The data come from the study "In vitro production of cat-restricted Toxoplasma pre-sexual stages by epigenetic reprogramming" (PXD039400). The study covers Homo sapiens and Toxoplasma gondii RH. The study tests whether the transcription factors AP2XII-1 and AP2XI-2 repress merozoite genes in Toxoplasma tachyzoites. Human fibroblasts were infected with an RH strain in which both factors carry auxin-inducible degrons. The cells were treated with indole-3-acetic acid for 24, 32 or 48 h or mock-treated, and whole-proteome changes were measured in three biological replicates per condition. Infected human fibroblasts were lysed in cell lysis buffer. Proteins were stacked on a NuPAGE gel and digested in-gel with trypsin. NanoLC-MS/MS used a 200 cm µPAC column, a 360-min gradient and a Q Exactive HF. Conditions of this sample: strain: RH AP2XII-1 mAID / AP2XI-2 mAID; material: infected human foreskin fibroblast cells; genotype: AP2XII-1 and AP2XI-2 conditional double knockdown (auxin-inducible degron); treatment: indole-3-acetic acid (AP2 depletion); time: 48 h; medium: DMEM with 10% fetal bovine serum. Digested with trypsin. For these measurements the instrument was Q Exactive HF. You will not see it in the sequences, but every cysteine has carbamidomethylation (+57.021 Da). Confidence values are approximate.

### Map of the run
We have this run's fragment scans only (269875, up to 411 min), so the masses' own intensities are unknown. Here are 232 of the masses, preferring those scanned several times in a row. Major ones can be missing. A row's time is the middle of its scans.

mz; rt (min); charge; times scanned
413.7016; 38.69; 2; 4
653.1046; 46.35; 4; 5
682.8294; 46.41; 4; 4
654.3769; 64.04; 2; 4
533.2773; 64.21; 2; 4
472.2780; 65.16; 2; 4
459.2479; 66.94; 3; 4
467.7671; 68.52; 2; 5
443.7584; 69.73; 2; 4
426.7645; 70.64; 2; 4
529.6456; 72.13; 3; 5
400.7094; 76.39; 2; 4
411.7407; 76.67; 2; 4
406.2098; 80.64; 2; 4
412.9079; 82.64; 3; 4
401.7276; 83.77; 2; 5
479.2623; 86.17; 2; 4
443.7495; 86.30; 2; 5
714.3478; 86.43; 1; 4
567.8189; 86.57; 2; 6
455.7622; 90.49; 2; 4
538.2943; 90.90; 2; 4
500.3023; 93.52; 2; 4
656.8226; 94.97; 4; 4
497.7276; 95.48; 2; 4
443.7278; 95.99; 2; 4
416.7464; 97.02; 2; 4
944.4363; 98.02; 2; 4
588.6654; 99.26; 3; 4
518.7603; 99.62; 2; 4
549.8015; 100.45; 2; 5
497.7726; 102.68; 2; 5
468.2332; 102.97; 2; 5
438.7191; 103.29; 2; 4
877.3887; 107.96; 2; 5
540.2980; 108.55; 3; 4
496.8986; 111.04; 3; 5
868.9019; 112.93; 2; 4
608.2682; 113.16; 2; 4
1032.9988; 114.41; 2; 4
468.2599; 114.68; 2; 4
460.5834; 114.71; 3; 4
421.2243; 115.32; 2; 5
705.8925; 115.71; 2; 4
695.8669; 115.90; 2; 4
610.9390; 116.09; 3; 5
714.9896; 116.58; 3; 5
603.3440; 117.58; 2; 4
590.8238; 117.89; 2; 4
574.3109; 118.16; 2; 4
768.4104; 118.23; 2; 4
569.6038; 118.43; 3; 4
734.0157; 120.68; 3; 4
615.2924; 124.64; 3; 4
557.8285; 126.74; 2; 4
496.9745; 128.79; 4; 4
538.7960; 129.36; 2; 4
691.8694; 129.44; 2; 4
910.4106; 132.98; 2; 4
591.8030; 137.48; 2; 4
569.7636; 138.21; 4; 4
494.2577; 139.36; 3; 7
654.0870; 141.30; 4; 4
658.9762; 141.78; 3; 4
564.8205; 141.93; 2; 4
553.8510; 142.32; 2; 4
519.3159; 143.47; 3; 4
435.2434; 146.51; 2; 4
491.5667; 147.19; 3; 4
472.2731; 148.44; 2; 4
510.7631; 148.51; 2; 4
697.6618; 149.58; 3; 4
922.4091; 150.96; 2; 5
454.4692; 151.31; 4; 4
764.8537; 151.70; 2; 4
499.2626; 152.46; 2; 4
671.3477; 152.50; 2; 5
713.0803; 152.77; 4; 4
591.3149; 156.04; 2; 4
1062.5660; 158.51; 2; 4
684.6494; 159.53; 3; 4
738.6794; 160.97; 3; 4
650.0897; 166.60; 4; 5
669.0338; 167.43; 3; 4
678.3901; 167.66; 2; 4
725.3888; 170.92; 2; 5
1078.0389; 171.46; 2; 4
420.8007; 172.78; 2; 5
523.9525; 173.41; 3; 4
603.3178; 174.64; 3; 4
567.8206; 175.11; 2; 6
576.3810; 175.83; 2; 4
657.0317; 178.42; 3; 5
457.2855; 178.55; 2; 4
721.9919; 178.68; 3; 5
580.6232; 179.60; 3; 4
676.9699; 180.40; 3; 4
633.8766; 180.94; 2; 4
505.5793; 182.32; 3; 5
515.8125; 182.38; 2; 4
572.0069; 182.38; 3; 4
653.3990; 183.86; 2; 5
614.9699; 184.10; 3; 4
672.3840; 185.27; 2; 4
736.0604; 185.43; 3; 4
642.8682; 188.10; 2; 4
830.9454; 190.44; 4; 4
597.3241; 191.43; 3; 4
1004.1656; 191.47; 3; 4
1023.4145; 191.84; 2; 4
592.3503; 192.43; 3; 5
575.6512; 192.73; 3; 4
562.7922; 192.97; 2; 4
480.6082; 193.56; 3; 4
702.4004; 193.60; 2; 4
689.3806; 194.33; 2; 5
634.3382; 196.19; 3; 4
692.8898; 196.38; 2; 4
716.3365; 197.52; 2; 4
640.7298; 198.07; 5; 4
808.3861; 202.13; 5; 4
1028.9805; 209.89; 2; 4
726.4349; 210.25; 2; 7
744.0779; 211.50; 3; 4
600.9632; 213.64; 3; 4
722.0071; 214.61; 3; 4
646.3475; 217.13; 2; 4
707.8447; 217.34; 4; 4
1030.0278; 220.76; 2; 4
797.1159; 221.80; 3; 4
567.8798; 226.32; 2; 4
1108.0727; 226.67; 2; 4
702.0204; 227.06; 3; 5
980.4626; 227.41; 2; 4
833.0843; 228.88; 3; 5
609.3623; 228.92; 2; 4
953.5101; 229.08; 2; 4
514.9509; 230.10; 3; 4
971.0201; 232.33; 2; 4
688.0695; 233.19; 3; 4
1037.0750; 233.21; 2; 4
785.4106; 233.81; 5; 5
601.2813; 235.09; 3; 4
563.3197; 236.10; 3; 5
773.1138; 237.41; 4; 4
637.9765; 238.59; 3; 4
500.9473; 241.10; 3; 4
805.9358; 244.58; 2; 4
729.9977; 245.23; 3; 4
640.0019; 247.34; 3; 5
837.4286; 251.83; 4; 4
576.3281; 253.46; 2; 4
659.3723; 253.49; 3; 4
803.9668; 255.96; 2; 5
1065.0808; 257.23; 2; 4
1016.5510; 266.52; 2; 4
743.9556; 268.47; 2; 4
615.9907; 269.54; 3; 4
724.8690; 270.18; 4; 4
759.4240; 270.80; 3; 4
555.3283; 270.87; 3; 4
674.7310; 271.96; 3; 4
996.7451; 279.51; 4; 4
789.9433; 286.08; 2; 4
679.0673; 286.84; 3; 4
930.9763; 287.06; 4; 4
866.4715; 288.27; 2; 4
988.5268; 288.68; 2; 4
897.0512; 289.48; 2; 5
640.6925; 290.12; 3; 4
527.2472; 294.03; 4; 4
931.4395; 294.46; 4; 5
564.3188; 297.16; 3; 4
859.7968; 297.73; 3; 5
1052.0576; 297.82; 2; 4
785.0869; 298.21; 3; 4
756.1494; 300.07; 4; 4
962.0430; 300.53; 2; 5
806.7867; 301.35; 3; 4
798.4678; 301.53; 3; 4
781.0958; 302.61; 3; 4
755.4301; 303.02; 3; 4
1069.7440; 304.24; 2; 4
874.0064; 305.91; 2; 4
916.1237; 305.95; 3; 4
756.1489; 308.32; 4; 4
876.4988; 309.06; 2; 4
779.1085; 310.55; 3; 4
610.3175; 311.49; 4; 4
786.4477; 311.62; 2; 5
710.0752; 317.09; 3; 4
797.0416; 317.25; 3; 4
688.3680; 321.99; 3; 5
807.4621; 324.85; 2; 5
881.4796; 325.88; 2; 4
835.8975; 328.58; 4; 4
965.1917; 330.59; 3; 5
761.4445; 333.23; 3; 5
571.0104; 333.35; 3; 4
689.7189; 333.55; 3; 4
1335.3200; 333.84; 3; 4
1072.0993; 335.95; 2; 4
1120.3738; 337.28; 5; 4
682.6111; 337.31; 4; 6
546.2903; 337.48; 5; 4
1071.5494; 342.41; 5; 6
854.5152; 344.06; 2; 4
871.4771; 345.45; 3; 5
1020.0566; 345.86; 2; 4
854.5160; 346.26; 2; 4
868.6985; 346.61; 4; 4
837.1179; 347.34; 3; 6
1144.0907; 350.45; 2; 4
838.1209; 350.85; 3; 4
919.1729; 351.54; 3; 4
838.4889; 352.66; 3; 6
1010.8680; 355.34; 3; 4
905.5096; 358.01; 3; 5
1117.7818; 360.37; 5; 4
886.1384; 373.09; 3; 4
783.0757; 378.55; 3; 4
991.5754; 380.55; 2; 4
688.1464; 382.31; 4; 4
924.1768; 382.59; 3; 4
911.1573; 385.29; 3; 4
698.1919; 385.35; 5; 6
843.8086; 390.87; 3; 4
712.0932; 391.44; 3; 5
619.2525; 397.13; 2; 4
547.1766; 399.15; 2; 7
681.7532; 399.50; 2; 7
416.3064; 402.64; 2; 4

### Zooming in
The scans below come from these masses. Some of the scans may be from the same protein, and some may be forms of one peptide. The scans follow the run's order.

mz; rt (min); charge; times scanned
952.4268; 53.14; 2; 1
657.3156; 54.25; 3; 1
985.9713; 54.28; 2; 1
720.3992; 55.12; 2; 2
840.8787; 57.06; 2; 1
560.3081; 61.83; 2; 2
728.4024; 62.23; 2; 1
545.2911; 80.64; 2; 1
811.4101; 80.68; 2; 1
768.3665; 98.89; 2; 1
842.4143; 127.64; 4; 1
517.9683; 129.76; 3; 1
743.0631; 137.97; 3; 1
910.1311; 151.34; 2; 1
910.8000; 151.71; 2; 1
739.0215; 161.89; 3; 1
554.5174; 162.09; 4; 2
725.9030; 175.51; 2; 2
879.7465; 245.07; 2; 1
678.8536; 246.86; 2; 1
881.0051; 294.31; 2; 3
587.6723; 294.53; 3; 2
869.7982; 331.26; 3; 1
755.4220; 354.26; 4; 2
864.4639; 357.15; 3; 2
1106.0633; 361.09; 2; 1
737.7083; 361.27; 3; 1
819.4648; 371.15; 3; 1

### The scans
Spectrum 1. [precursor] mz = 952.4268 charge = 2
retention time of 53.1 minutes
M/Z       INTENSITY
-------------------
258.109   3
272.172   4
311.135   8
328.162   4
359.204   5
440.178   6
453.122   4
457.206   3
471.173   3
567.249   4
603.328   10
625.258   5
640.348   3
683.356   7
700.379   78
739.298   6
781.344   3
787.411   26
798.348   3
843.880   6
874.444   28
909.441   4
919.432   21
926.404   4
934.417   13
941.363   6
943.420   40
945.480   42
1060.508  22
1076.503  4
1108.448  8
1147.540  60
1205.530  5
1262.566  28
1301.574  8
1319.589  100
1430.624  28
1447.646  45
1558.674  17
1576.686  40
Proposed sequence: QAQEQGDSDASSPPFSPR 99%
From: Lung seven transmembrane receptor domain-containing protein (BN1205_094070, B6KA68, Toxoplasma gondii)
Peak annotations: y2 = 272.17; y3 = 359.20; y5 = 603.33; y6 = 700.38; y7 = 787.41; y8 = 874.44; y9 = 945.48; y10 = 1060.51; y11 = 1147.54; y12 = 1262.57; y13 = 1319.59; y14 = 1447.65; y15 = 1576.69; b3 = 328.16; b4 = 457.21; y6-NH3 = 683.36; y13-H2O = 1301.57; y14-NH3 = 1430.62; y15-H2O = 1558.67; y16-H2O^2 = 843.88; b3-NH3 = 311.14; b4-NH3 = 440.18; b5-H2O = 567.25; b6-NH3 = 625.26; b7-H2O = 739.30; b9-H2O = 941.36; precursor-H2O^2 = 943.42; int(QE) = 258.11

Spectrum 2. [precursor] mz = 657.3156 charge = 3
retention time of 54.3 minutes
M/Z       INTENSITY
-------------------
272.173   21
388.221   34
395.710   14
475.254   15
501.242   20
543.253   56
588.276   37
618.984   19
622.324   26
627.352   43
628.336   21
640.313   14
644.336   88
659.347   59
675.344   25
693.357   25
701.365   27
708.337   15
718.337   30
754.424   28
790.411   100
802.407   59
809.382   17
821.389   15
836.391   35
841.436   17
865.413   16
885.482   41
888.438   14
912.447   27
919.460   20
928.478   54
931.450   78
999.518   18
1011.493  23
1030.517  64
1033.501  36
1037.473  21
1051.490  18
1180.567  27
Proposed sequence: DPSASHLQQSEPAFSPGSK 90%
From: Dynamitin (BN1205_005250, B6KGT8, Toxoplasma gondii)
Peak annotations: y4 = 388.22; y5 = 475.25; y6 = 622.32; y7 = 693.36; y8 = 790.41; y8^2 = 395.71; y9 = 919.46; b7 = 708.34; b8 = 836.39; b10 = 1051.49; y7-H2O = 675.34
Probable second peptide in the scan: GVQVETISPGDGR [z=2] - y5 = 501.24; y6 = 588.28; y7 = 701.37; y8 = 802.41; y9 = 931.45; y10 = 1030.52

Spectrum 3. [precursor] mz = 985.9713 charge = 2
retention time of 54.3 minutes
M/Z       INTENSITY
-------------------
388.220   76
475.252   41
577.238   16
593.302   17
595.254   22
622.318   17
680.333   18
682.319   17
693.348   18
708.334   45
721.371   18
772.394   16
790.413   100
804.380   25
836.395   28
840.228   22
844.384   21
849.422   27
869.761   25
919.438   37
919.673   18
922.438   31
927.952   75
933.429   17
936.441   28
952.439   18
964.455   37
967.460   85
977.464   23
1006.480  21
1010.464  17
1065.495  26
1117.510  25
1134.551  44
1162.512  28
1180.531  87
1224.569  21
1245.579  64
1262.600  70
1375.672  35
Proposed sequence: DPSASHLQQSEPAFSPGSK selected as M+1 99%
From: Dynamitin (BN1205_005250, B6KGT8, Toxoplasma gondii)
Peak annotations: y4 = 388.22; y5 = 475.25; y6 = 622.32; y7 = 693.35; y8 = 790.41; y9 = 919.44; y10 = 1006.48; y11 = 1134.55; y12 = 1262.60; y13 = 1375.67; y18^2 = 927.95; b6 = 595.25; b7 = 708.33; b8 = 836.40; b9 = 964.46; b11 = 1180.53; y8-H2O = 772.39; y11-NH3 = 1117.51; y12-NH3 = 1245.58; b6-H2O = 577.24; b11-H2O = 1162.51; int(PSASHL) = 593.30

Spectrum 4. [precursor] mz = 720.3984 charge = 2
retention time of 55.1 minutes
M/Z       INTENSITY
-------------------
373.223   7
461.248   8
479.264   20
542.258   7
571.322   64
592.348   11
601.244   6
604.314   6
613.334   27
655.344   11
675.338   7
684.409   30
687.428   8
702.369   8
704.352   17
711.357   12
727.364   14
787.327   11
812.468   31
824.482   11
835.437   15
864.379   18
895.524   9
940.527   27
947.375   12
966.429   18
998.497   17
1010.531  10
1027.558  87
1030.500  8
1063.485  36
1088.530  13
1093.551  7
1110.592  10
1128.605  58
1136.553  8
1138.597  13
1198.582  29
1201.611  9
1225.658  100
Proposed sequence: LTPTSQQLPTPTR 99%
From: Lung seven transmembrane receptor domain-containing protein (BN1205_094070, B6KA68, Toxoplasma gondii)
Peak annotations: y3 = 373.22; y5 = 571.32; y6 = 684.41; y7 = 812.47; y8 = 940.53; y9 = 1027.56; y10 = 1128.61; y11 = 1225.66; y11^2 = 613.33; y9-NH3 = 1010.53; y10-H2O = 1110.59; y12-NH3^2 = 655.34; int(PTSQQ) = 542.26

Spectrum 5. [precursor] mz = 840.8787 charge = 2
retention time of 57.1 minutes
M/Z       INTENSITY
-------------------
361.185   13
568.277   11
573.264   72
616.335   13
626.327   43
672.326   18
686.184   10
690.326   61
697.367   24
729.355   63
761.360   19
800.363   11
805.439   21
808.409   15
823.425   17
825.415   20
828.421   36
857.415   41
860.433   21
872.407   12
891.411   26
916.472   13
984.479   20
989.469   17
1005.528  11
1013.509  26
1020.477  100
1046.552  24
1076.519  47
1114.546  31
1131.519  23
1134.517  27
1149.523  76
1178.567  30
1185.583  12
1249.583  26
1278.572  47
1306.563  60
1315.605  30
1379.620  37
Proposed sequence: GLETEEYQGVPDADR selected as M+2 90%
From: Seryl-tRNA synthetase (SerRS2) (TGRH88_079840, A0A7J6K6S4, Toxoplasma gondii)
Peak annotations: y3 = 361.19; y5 = 573.26; y6 = 672.33; y7 = 729.36; y8 = 857.42; y9 = 1020.48; y10 = 1149.52; y11 = 1278.57; y12 = 1379.62; y10-H2O = 1131.52

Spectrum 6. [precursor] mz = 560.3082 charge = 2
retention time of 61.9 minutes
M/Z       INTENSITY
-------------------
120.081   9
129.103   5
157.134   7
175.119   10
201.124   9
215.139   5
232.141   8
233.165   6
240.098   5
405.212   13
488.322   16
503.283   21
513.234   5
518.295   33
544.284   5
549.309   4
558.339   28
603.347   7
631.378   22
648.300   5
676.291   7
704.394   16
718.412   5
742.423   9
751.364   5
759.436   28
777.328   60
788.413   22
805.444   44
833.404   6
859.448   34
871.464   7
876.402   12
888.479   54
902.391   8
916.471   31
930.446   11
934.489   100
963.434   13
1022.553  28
Proposed sequence: AIETTDIISR selected as M+1 90%
Peak annotations: y1 = 175.12; y4 = 488.32; y5 = 603.35; y6 = 704.39; y7 = 805.44; y8 = 934.49; y7-NH3 = 788.41; y8-H2O = 916.47; a2 = 157.13

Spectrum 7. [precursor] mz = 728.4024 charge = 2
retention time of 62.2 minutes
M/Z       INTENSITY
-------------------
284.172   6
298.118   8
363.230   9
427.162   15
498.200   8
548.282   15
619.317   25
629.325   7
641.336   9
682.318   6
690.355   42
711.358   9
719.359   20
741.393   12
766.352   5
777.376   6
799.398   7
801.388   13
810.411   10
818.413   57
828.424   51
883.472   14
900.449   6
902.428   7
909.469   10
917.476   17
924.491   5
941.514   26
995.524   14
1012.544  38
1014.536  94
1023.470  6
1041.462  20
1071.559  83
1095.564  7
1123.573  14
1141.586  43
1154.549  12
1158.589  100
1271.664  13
Proposed sequence: LALSGPVQAAGQTSR 99%
From: Transmembrane protein (BN1205_072065, A0A0F7V037, Toxoplasma gondii)
Peak annotations: y5 = 548.28; y6 = 619.32; y7 = 690.36; y8 = 818.41; y9 = 917.48; y10 = 1014.54; y11 = 1071.56; y12 = 1158.59; y13 = 1271.66; y8-NH3 = 801.39; y9-NH3 = 900.45
Probable second peptide in the scan: QWEALSSEQLHK [z=2] - y2 = 284.17; y6 = 741.39; y7 = 828.42; y8 = 941.51; y9 = 1012.54; y10 = 1141.59

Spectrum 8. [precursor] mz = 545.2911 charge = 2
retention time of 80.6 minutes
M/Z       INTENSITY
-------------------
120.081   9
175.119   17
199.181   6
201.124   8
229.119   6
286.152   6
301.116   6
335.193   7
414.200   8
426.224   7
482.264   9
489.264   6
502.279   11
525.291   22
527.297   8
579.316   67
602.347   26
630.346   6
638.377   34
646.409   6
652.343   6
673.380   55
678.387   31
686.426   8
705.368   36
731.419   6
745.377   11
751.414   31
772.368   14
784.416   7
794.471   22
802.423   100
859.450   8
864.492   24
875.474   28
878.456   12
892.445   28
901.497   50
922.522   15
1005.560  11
Proposed sequence: STVEALQWR 99%
From: Dynamitin (BN1205_005250, B6KGT8, Toxoplasma gondii)
Peak annotations: y1 = 175.12; y3 = 489.26; y4 = 602.35; y5 = 673.38; y6 = 802.42; y7 = 901.50; y6-H2O = 784.42
Probable second peptide in the scan: QGFPM(ox)MQGVLVNHR [z=3] - y3 = 426.22; y4 = 525.29; y5 = 638.38; y7 = 794.47; y8 = 922.52

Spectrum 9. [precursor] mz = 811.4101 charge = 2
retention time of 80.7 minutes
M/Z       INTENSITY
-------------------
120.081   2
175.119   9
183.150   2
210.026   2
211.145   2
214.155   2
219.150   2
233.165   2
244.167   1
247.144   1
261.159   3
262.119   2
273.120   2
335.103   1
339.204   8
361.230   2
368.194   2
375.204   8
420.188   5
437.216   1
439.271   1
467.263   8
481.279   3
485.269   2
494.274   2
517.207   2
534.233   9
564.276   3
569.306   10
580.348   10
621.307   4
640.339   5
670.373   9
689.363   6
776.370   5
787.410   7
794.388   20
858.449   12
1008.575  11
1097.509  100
Proposed sequence: unassigned
Several fragments fit a peptide of similar m/z: CSSLDAQAFAPPEAR [z=2] - y1 = 175.12; b3 = 335.10; y5 = 569.31; y6 = 640.34; y7 = 787.41; y8 = 858.45

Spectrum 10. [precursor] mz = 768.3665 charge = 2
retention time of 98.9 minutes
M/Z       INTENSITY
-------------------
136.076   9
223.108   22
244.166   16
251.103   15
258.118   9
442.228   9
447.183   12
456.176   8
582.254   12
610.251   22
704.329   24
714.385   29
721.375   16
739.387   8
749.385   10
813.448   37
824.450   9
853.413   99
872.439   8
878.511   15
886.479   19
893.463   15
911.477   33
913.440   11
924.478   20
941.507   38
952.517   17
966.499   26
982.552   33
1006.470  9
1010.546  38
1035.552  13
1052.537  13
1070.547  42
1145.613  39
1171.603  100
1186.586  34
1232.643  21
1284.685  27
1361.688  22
Proposed sequence: NAYGYLPGYEYPK selected as M+1 60%; else something else 40%
From: Lung seven transmembrane receptor domain-containing protein (BN1205_094070, B6KA68, Toxoplasma gondii), if the peptide is right
Peak annotations: y2 = 244.17; y7 = 853.41; y8 = 966.50; y10 = 1186.59; imm Y = 136.08

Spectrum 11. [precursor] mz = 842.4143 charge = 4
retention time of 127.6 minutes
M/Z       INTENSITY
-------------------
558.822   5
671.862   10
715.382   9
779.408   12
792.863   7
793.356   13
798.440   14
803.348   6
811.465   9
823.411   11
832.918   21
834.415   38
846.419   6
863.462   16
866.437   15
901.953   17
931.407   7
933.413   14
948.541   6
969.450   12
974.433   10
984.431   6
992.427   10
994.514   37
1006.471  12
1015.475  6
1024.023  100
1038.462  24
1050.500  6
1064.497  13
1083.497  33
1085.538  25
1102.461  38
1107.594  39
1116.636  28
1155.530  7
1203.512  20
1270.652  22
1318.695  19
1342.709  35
Proposed sequence: LDGDSSSSSGVQTVPFASSGASPEPAHSILSVHR 90%
From: Seryl-tRNA synthetase (SerRS2) (TGRH88_079840, A0A7J6K6S4, Toxoplasma gondii)
Peak annotations: y7 = 811.47; y8 = 948.54; y10 = 1116.64; y10^2 = 558.82; y12 = 1342.71; y12^2 = 671.86; y13^2 = 715.38; y15^2 = 779.41; y17^2 = 866.44; y18^2 = 901.95; y20^2 = 1024.02; b11 = 992.43; b12-H2O = 1102.46; b13-H2O = 1203.51

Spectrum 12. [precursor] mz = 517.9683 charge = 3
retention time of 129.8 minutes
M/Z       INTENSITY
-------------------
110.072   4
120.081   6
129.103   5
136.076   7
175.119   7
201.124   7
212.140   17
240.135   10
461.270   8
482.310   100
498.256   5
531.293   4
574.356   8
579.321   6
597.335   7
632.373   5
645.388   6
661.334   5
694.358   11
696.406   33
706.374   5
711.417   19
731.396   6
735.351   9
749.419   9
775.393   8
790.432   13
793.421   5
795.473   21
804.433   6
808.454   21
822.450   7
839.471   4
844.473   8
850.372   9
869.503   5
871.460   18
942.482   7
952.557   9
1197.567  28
Proposed sequence: SGTQLLLQHLSQVK 90%
From: Dynamitin (BN1205_005250, B6KGT8, Toxoplasma gondii)
Peak annotations: y4 = 461.27; y5 = 574.36; y6 = 711.42; y7 = 839.47; y8 = 952.56; y1-H2O = 129.10; y7-NH3 = 822.45; y11-NH3^2 = 645.39; imm H = 110.07

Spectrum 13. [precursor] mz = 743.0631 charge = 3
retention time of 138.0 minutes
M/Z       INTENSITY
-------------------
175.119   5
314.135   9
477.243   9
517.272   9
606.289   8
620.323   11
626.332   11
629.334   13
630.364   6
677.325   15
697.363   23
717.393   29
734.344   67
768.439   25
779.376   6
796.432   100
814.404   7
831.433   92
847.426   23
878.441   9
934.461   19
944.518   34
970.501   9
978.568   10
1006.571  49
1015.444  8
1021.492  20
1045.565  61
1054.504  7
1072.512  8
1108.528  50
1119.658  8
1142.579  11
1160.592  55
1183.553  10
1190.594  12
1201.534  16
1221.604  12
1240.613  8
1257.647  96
Proposed sequence: RPISGDAVPLLSSSLGAEGGSTR 99%
From: Lung seven transmembrane receptor domain-containing protein (BN1205_094070, B6KA68, Toxoplasma gondii)
Peak annotations: y1 = 175.12; y5 = 477.24; y6 = 606.29; y7 = 677.33; y8 = 734.34; y9 = 847.43; y10 = 934.46; y11 = 1021.49; y12 = 1108.53; y13 = 1221.60; b6 = 626.33; b7 = 697.36; b8 = 796.43; b10 = 1006.57; b11 = 1119.66; y19-H2O^2 = 878.44; a8 = 768.44

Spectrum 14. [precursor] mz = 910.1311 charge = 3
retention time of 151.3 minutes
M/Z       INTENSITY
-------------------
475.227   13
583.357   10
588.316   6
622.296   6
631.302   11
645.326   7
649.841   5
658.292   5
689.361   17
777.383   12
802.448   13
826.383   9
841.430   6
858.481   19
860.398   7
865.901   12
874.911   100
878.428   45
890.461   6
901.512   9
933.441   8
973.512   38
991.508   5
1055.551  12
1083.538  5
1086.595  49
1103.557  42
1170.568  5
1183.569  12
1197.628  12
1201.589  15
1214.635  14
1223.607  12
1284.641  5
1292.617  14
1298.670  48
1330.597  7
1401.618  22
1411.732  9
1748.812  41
Proposed sequence: APVGALSSALLPPSEDGTSHEEPPLTR 60%; else something else 40%
From: Seryl-tRNA synthetase (SerRS2) (TGRH88_079840, A0A7J6K6S4, Toxoplasma gondii), if the peptide is right
Peak annotations: y5 = 583.36; y11 = 1223.61; y15^2 = 826.38; y16 = 1748.81; y16^2 = 874.91; b24^2 = 1170.57; y16-H2O^2 = 865.90

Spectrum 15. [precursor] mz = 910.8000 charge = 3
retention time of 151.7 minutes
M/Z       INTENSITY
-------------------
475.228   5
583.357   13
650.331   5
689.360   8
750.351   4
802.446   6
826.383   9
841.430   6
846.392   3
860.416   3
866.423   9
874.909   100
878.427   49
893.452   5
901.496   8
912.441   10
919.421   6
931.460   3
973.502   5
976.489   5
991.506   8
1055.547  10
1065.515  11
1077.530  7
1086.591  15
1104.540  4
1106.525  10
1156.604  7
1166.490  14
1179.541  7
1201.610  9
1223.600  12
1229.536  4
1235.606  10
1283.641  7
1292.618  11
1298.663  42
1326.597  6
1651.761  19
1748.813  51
Proposed sequence: APVGALSSALLPPSEDGTSHEEPPLTR selected as M+2 90%
From: Seryl-tRNA synthetase (SerRS2) (TGRH88_079840, A0A7J6K6S4, Toxoplasma gondii)
Peak annotations: y5 = 583.36; y11 = 1223.60; y15 = 1651.76; y15^2 = 826.38; y16 = 1748.81; y16^2 = 874.91; y17^2 = 931.46

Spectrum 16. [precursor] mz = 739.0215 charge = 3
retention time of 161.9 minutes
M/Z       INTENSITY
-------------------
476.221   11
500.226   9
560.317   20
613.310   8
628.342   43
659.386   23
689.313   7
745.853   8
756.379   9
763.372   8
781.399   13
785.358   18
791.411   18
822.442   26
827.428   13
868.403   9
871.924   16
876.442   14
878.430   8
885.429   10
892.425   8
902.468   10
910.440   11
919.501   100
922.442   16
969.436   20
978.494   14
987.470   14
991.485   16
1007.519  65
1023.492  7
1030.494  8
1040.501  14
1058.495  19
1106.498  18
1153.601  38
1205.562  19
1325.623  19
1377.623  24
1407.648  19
Proposed sequence: LAYFTELGDVDDLENHHAR 90%
From: Lung seven transmembrane receptor domain-containing protein (BN1205_094070, B6KA68, Toxoplasma gondii)
Peak annotations: y6 = 763.37; y7 = 876.44; y8 = 991.49; y9 = 1106.50; y10 = 1205.56; y12 = 1377.62; y12^2 = 689.31; y13^2 = 745.85
Probable second peptide in the scan: HSFQIGDTTAFSPYVSGGIAR [z=3] - b4 = 500.23; y6 = 560.32; b5 = 613.31; y7 = 659.39; b7 = 785.36; y9 = 919.50; b10 = 1058.50; y11 = 1153.60

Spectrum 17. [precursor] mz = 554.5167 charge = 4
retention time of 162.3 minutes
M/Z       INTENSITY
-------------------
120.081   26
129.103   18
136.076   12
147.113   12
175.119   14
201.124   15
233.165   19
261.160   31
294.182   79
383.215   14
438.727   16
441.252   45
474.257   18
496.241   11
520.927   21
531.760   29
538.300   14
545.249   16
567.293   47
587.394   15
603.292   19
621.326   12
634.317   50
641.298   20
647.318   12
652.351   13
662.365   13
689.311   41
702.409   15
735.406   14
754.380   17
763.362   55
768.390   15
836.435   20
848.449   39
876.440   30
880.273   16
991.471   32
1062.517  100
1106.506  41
The same neutral mass as scan 16, in a different charge state and at about the same time. Recurring here: scan 16's y6, y7, y8, y9 and y12^2.
Proposed sequence: LAYFTELGDVDDLENHHAR 99%
From: Lung seven transmembrane receptor domain-containing protein (BN1205_094070, B6KA68, Toxoplasma gondii)
Peak annotations: y1 = 175.12; y3 = 383.22; y5 = 634.32; y6 = 763.36; y7 = 876.44; y7^2 = 438.73; y8 = 991.47; y8^2 = 496.24; y9 = 1106.51; y10^2 = 603.29; y12^2 = 689.31; imm F = 120.08; imm Y = 136.08

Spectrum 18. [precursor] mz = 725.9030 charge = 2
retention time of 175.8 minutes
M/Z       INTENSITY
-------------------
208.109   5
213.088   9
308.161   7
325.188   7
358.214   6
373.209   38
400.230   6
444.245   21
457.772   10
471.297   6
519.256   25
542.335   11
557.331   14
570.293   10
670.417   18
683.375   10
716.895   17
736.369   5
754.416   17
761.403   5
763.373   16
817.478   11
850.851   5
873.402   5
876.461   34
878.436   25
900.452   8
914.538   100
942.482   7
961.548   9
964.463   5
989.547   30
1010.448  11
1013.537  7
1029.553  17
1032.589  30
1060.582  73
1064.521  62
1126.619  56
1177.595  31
Proposed sequence: QPVPDPFLLAPEK 99%
From: Lung seven transmembrane receptor domain-containing protein (BN1205_094070, B6KA68, Toxoplasma gondii)
Peak annotations: y3 = 373.21; y4 = 444.25; y5 = 557.33; y6 = 670.42; y7 = 817.48; y8 = 914.54; y8^2 = 457.77; y10 = 1126.62; b3 = 325.19; b2-H2O = 208.11; b3-NH3 = 308.16; b5-H2O = 519.26; b7-H2O = 763.37; b8-H2O = 876.46; b9-H2O = 989.55; b10-H2O = 1060.58; precursor-H2O^2 = 716.90; int(PD) = 213.09; int(PFL) = 358.21; int(PFLL) = 471.30; int(PFLLA) = 542.34; int(PDPFL) = 570.29; int(PDPFLL) = 683.38

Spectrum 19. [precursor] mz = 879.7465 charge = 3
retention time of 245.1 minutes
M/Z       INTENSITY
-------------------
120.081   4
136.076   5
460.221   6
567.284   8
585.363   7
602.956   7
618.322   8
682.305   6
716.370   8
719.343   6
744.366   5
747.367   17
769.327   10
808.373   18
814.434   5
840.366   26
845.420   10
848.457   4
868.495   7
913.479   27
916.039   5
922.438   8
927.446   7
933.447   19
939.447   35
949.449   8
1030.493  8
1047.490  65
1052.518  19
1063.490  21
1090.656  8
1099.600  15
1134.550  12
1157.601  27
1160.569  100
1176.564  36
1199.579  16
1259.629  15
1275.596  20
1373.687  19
Proposed sequence: VVQM(ox)EIEDSDIYFLVASNCGGFK 90%
From: Lung seven transmembrane receptor domain-containing protein (BN1205_094070, B6KA68, Toxoplasma gondii)
Peak annotations: y6 = 682.31; y7 = 769.33; y8 = 840.37; y9 = 939.45; y10 = 1052.52; y11 = 1199.58; b6 = 716.37; b7 = 845.42; b9 = 1047.49; b11 = 1275.60; imm F = 120.08; imm Y = 136.08

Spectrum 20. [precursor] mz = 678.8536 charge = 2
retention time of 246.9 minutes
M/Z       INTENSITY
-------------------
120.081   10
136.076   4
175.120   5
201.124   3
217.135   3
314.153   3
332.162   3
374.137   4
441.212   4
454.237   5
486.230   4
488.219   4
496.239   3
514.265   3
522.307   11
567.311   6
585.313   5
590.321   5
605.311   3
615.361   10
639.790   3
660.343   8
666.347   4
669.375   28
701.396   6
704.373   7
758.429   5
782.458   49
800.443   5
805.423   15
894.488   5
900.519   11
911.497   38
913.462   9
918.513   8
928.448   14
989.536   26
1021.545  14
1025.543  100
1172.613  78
Proposed sequence: SPFNELFYLAR 99%
From: RRM domain-containing protein (TGVEG_259850, A0A125YSX1, Toxoplasma gondii)
Peak annotations: y1 = 175.12; y4 = 522.31; y5 = 669.38; y6 = 782.46; y7 = 911.50; y8 = 1025.54; y9 = 1172.61; b3 = 332.16; b3-H2O = 314.15; imm F = 120.08; imm Y = 136.08

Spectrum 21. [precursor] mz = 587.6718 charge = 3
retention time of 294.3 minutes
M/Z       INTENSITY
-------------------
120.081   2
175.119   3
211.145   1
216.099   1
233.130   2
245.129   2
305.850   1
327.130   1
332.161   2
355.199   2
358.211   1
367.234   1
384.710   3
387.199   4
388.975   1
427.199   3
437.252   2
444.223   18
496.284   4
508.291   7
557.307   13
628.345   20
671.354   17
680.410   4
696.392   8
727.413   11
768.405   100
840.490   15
Proposed sequence: SPVAVELALLPYAYVR 90%
From: Lung seven transmembrane receptor domain-containing protein (BN1205_094070, B6KA68, Toxoplasma gondii)
Peak annotations: y1 = 175.12; y3 = 437.25; y4 = 508.29; y5 = 671.35; y6 = 768.41; y6^2 = 384.71; b4 = 355.20; b7 = 696.39; int(LP) = 211.15; int(PYA) = 332.16; int(PVAV) = 367.23
Probable second peptide in the scan: SGAAFGLSEVLVALGPDR [z=3] - b3 = 216.10; y3 = 387.20; y4 = 444.22; y5 = 557.31; y6 = 628.35; y7 = 727.41

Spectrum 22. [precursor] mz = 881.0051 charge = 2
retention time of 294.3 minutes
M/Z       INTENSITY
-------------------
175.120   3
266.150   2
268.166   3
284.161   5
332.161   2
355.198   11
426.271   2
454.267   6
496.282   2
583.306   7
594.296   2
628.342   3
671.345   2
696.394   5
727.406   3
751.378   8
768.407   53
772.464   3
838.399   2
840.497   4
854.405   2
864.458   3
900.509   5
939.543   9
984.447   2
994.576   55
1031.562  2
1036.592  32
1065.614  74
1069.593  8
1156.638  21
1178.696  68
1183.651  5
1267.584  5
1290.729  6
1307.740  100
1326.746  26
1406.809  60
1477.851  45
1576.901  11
The same neutral mass as scan 21, at another charge and at about the same time. Shared peaks include that scan's b4, b7, y1 and y6.
Proposed sequence: SPVAVELALLPYAYVR 99%
From: Lung seven transmembrane receptor domain-containing protein (BN1205_094070, B6KA68, Toxoplasma gondii)
Peak annotations: y1 = 175.12; y6 = 768.41; y8 = 994.58; y9 = 1065.61; y10 = 1178.70; y11 = 1307.74; y12 = 1406.81; y13 = 1477.85; y14 = 1576.90; b3 = 284.16; b4 = 355.20; b5 = 454.27; b6 = 583.31; b7 = 696.39; y6-NH3 = 751.38; y7-NH3 = 864.46; b3-H2O = 266.15; a5 = 426.27; int(PVA) = 268.17; int(PYA) = 332.16; int(PVAVE) = 496.28; int(PYAYV) = 594.30

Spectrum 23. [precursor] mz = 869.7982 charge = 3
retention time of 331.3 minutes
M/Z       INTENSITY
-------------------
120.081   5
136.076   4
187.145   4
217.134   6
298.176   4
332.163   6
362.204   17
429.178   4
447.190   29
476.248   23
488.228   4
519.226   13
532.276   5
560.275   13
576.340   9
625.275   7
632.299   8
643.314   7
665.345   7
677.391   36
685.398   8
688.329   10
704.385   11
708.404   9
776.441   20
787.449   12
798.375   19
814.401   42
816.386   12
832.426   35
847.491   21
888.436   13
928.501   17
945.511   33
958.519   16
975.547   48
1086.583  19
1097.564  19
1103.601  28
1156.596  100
Proposed sequence: IGM(ox)SNISLLPFSDLQQAVTTISQK 90%
From: Dynamitin (BN1205_005250, B6KGT8, Toxoplasma gondii)
Peak annotations: y3 = 362.20; y5 = 576.34; y6 = 677.39; y7 = 776.44; y8 = 847.49; y9 = 975.55; y10 = 1103.60; b5 = 519.23; b6 = 632.30; b8 = 832.43; b9 = 945.51; y9-NH3 = 958.52; y10-NH3 = 1086.58; int(PFS) = 332.16; int(PFSD) = 447.19; int(PFSDL) = 560.28; int(PFSDLQ) = 688.33; imm F = 120.08

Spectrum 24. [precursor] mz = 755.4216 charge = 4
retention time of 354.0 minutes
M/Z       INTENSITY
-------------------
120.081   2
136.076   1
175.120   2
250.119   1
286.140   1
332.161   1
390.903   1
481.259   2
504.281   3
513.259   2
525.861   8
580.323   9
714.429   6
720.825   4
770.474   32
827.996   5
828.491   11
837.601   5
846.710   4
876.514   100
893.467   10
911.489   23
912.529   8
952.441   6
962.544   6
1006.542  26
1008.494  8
Proposed sequence: FPHVVPFSPSTAPDLFNDGRPLLILLR 90%
From: Seryl-tRNA synthetase (SerRS2) (TGRH88_079840, A0A7J6K6S4, Toxoplasma gondii)
Peak annotations: y1 = 175.12; y7 = 837.60; y9^2 = 525.86; y13^2 = 770.47; y14^2 = 828.00; y15^2 = 876.51; y17^2 = 962.54; b4 = 481.26; b5 = 580.32; b8 = 911.49; b8-H2O = 893.47; int(PST) = 286.14; int(PFS) = 332.16; imm F = 120.08

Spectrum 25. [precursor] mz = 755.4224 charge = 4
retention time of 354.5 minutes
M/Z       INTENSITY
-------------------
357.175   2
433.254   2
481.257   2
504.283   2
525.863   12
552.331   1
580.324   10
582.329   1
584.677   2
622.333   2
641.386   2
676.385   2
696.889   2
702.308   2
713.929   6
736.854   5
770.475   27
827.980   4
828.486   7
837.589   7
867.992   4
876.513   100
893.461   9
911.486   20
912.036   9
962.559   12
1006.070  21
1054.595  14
Same precursor as scan 24. Shared peaks include that scan's b5, b8, y7, y9^2, y13^2, y14^2, y15^2 and y17^2.
Proposed sequence: FPHVVPFSPSTAPDLFNDGRPLLILLR 90%
From: Seryl-tRNA synthetase (SerRS2) (TGRH88_079840, A0A7J6K6S4, Toxoplasma gondii)
Peak annotations: y7 = 837.59; y9^2 = 525.86; y12^2 = 713.93; y13^2 = 770.48; y14^2 = 827.98; y14^3 = 552.33; y15^2 = 876.51; y15^3 = 584.68; y16^2 = 912.04; y17^2 = 962.56; y18^2 = 1006.07; y19^2 = 1054.60; b4 = 481.26; b5 = 580.32; b8 = 911.49; y15-NH3^2 = 867.99; b8-H2O = 893.46; int(PSTA) = 357.18; int(PHVV) = 433.25; int(PDLFND) = 702.31; y14^2 iso1 = 828.49

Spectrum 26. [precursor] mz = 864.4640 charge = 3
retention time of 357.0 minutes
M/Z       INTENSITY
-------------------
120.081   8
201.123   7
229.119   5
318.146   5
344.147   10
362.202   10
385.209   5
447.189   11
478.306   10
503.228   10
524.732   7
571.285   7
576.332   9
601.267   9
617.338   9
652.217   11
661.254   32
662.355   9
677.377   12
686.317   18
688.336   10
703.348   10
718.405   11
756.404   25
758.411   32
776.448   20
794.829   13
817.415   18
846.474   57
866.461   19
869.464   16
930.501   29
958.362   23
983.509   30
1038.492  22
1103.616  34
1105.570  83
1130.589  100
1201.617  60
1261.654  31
Relative to scan 23, the neutral mass is about 16.00 Da lighter. Shared peaks include that scan's y3, y5, y6, y7 and y10. Moved by the same mass: that scan's b5 to 503.23.
Proposed sequence: IGMSNISLLPFSDLQQAVTTISQK 90%
From: Dynamitin (BN1205_005250, B6KGT8, Toxoplasma gondii)
Peak annotations: y3 = 362.20; y5 = 576.33; y6 = 677.38; y7 = 776.45; y10 = 1103.62; b5 = 503.23; b7 = 703.35; b7-NH3 = 686.32; imm F = 120.08

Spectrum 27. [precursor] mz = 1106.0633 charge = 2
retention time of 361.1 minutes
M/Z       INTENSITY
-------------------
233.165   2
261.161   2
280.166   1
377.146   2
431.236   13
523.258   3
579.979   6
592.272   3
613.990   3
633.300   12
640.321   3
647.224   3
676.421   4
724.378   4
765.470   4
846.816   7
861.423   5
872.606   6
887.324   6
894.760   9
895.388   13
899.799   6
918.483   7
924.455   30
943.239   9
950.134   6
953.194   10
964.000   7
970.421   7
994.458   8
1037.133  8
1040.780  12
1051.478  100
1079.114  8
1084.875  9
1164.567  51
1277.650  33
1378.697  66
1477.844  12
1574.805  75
Proposed sequence: FLFDNPVTLLGVFDSDGQAR 99%
From: Seryl-tRNA synthetase (SerRS2) (TGRH88_079840, A0A7J6K6S4, Toxoplasma gondii)
Peak annotations: y4 = 431.24; y6 = 633.30; y8 = 895.39; y9 = 994.46; y10 = 1051.48; y11 = 1164.57; y12 = 1277.65; y13 = 1378.70; y15 = 1574.81; b2 = 261.16; b4 = 523.26; a2 = 233.17; int(FDN) = 377.15

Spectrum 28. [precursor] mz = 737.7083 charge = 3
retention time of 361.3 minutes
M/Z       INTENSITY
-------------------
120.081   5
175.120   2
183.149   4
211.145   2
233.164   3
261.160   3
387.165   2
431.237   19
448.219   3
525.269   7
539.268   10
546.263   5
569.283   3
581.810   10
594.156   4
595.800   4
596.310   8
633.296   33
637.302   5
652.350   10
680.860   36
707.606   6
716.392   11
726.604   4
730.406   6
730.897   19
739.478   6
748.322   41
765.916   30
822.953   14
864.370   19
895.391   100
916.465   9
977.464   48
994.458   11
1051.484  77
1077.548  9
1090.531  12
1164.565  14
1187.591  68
The same neutral mass as scan 27, in a different charge state and at about the same time. The peaks in common include that scan's b2, y4, y6, y8, y9, y10 and y11.
Proposed sequence: FLFDNPVTLLGVFDSDGQAR 99%
From: Seryl-tRNA synthetase (SerRS2) (TGRH88_079840, A0A7J6K6S4, Toxoplasma gondii)
Peak annotations: y1 = 175.12; y4 = 431.24; y5 = 546.26; y6 = 633.30; y7 = 748.32; y8 = 895.39; y9 = 994.46; y10 = 1051.48; y11 = 1164.57; b2 = 261.16; b5 = 637.30; b8-H2O = 916.47; a2 = 233.16; imm F = 120.08

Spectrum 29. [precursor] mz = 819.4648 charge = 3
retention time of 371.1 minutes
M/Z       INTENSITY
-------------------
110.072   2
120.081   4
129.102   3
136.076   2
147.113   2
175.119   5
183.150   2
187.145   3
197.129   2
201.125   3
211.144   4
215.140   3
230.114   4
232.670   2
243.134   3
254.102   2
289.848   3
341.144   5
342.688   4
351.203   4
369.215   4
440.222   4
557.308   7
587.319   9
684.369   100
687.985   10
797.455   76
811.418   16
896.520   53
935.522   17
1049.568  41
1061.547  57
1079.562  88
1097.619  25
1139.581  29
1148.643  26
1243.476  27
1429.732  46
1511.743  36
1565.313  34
Proposed sequence: LRPFFW(diox)LSPLASLVIPPVTDR 35%; else something else 65%
From: E3 ubiquitin-protein ligase TRIM4 (TRIM4, Q9C037, Homo sapiens), if the peptide is right
Peak annotations: y1 = 175.12; y5 = 587.32; y6 = 684.37; y6^2 = 342.69; y7 = 797.46; y8 = 896.52; b6^2 = 440.22; b8 = 1079.56; b16^2 = 935.52; b8-H2O = 1061.55; int(PL-CO) = 183.15; int(PV) = 197.13; int(LS) = 201.13; int(PL) = 211.14; int(SPLA) = 369.22; imm F = 120.08

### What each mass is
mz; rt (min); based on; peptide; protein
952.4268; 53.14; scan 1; QAQEQGDSDASSPPFSPR; Lung seven transmembrane receptor domain-containing protein (B6KA68)
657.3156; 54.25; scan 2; DPSASHLQQSEPAFSPGSK; Dynamitin (B6KGT8)
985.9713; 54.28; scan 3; DPSASHLQQSEPAFSPGSK selected as M+1; Dynamitin (B6KGT8)
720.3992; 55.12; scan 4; LTPTSQQLPTPTR; Lung seven transmembrane receptor domain-containing protein (B6KA68)
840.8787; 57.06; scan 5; GLETEEYQGVPDADR selected as M+2; Seryl-tRNA synthetase (SerRS2) (A0A7J6K6S4)
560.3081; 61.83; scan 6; AIETTDIISR selected as M+1; -
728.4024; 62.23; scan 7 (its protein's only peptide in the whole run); LALSGPVQAAGQTSR; Transmembrane protein (A0A0F7V037) (rests on one peptide)
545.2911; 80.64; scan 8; STVEALQWR; Dynamitin (B6KGT8)
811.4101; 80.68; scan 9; unassigned; -
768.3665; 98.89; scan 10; NAYGYLPGYEYPK selected as M+1 (uncertain); Lung seven transmembrane receptor domain-containing protein (B6KA68), if the peptide is right
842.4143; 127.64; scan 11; LDGDSSSSSGVQTVPFASSGASPEPAHSILSVHR; Seryl-tRNA synthetase (SerRS2) (A0A7J6K6S4)
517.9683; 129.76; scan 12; SGTQLLLQHLSQVK; Dynamitin (B6KGT8)
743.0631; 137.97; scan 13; RPISGDAVPLLSSSLGAEGGSTR; Lung seven transmembrane receptor domain-containing protein (B6KA68)
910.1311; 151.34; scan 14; APVGALSSALLPPSEDGTSHEEPPLTR (uncertain); Seryl-tRNA synthetase (SerRS2) (A0A7J6K6S4), if the peptide is right
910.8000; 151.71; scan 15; APVGALSSALLPPSEDGTSHEEPPLTR selected as M+2; Seryl-tRNA synthetase (SerRS2) (A0A7J6K6S4)
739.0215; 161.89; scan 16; LAYFTELGDVDDLENHHAR; Lung seven transmembrane receptor domain-containing protein (B6KA68)
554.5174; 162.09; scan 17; LAYFTELGDVDDLENHHAR; Lung seven transmembrane receptor domain-containing protein (B6KA68)
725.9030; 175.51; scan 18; QPVPDPFLLAPEK; Lung seven transmembrane receptor domain-containing protein (B6KA68)
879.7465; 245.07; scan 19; VVQM(ox)EIEDSDIYFLVASNCGGFK; Lung seven transmembrane receptor domain-containing protein (B6KA68)
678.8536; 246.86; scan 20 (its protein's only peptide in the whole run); SPFNELFYLAR; RRM domain-containing protein (A0A125YSX1) (rests on one peptide)
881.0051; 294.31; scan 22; SPVAVELALLPYAYVR; Lung seven transmembrane receptor domain-containing protein (B6KA68)
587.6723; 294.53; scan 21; SPVAVELALLPYAYVR; Lung seven transmembrane receptor domain-containing protein (B6KA68)
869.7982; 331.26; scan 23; IGM(ox)SNISLLPFSDLQQAVTTISQK; Dynamitin (B6KGT8)
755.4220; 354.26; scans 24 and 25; FPHVVPFSPSTAPDLFNDGRPLLILLR; Seryl-tRNA synthetase (SerRS2) (A0A7J6K6S4)
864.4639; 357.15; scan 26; IGMSNISLLPFSDLQQAVTTISQK; Dynamitin (B6KGT8)
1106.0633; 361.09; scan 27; FLFDNPVTLLGVFDSDGQAR; Seryl-tRNA synthetase (SerRS2) (A0A7J6K6S4)
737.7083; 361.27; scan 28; FLFDNPVTLLGVFDSDGQAR; Seryl-tRNA synthetase (SerRS2) (A0A7J6K6S4)
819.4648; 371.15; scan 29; LRPFFW(diox)LSPLASLVIPPVTDR (only a guess); TRIM4, if the peptide is right

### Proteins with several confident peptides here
- Scans 1, 4, 13, 16, 17, 18, 19, 21 and 22: 7 peptides of Lung seven transmembrane receptor domain-containing protein (BN1205_094070, B6KA68, Toxoplasma gondii). These scans cover residues 90-102, 151-184, 232-254, 288-310, 582-600 and 664-676 of its 719 residues. Scan 10 may belong here too.
- Scans 2, 3, 8, 12, 23 and 26: 4 peptides of Dynamitin (BN1205_005250, B6KGT8, Toxoplasma gondii). These scans cover residues 37-55, 289-302, 393-416 and 562-570 of its 591 residues.
- Scans 5, 11, 15, 24, 25, 27 and 28: 5 peptides of Seryl-tRNA synthetase (SerRS2) (TGRH88_079840, A0A7J6K6S4, Toxoplasma gondii). These scans cover residues 129-189, 404-418, 443-462 and 531-557 of its 853 residues. Scan 14 may belong here too.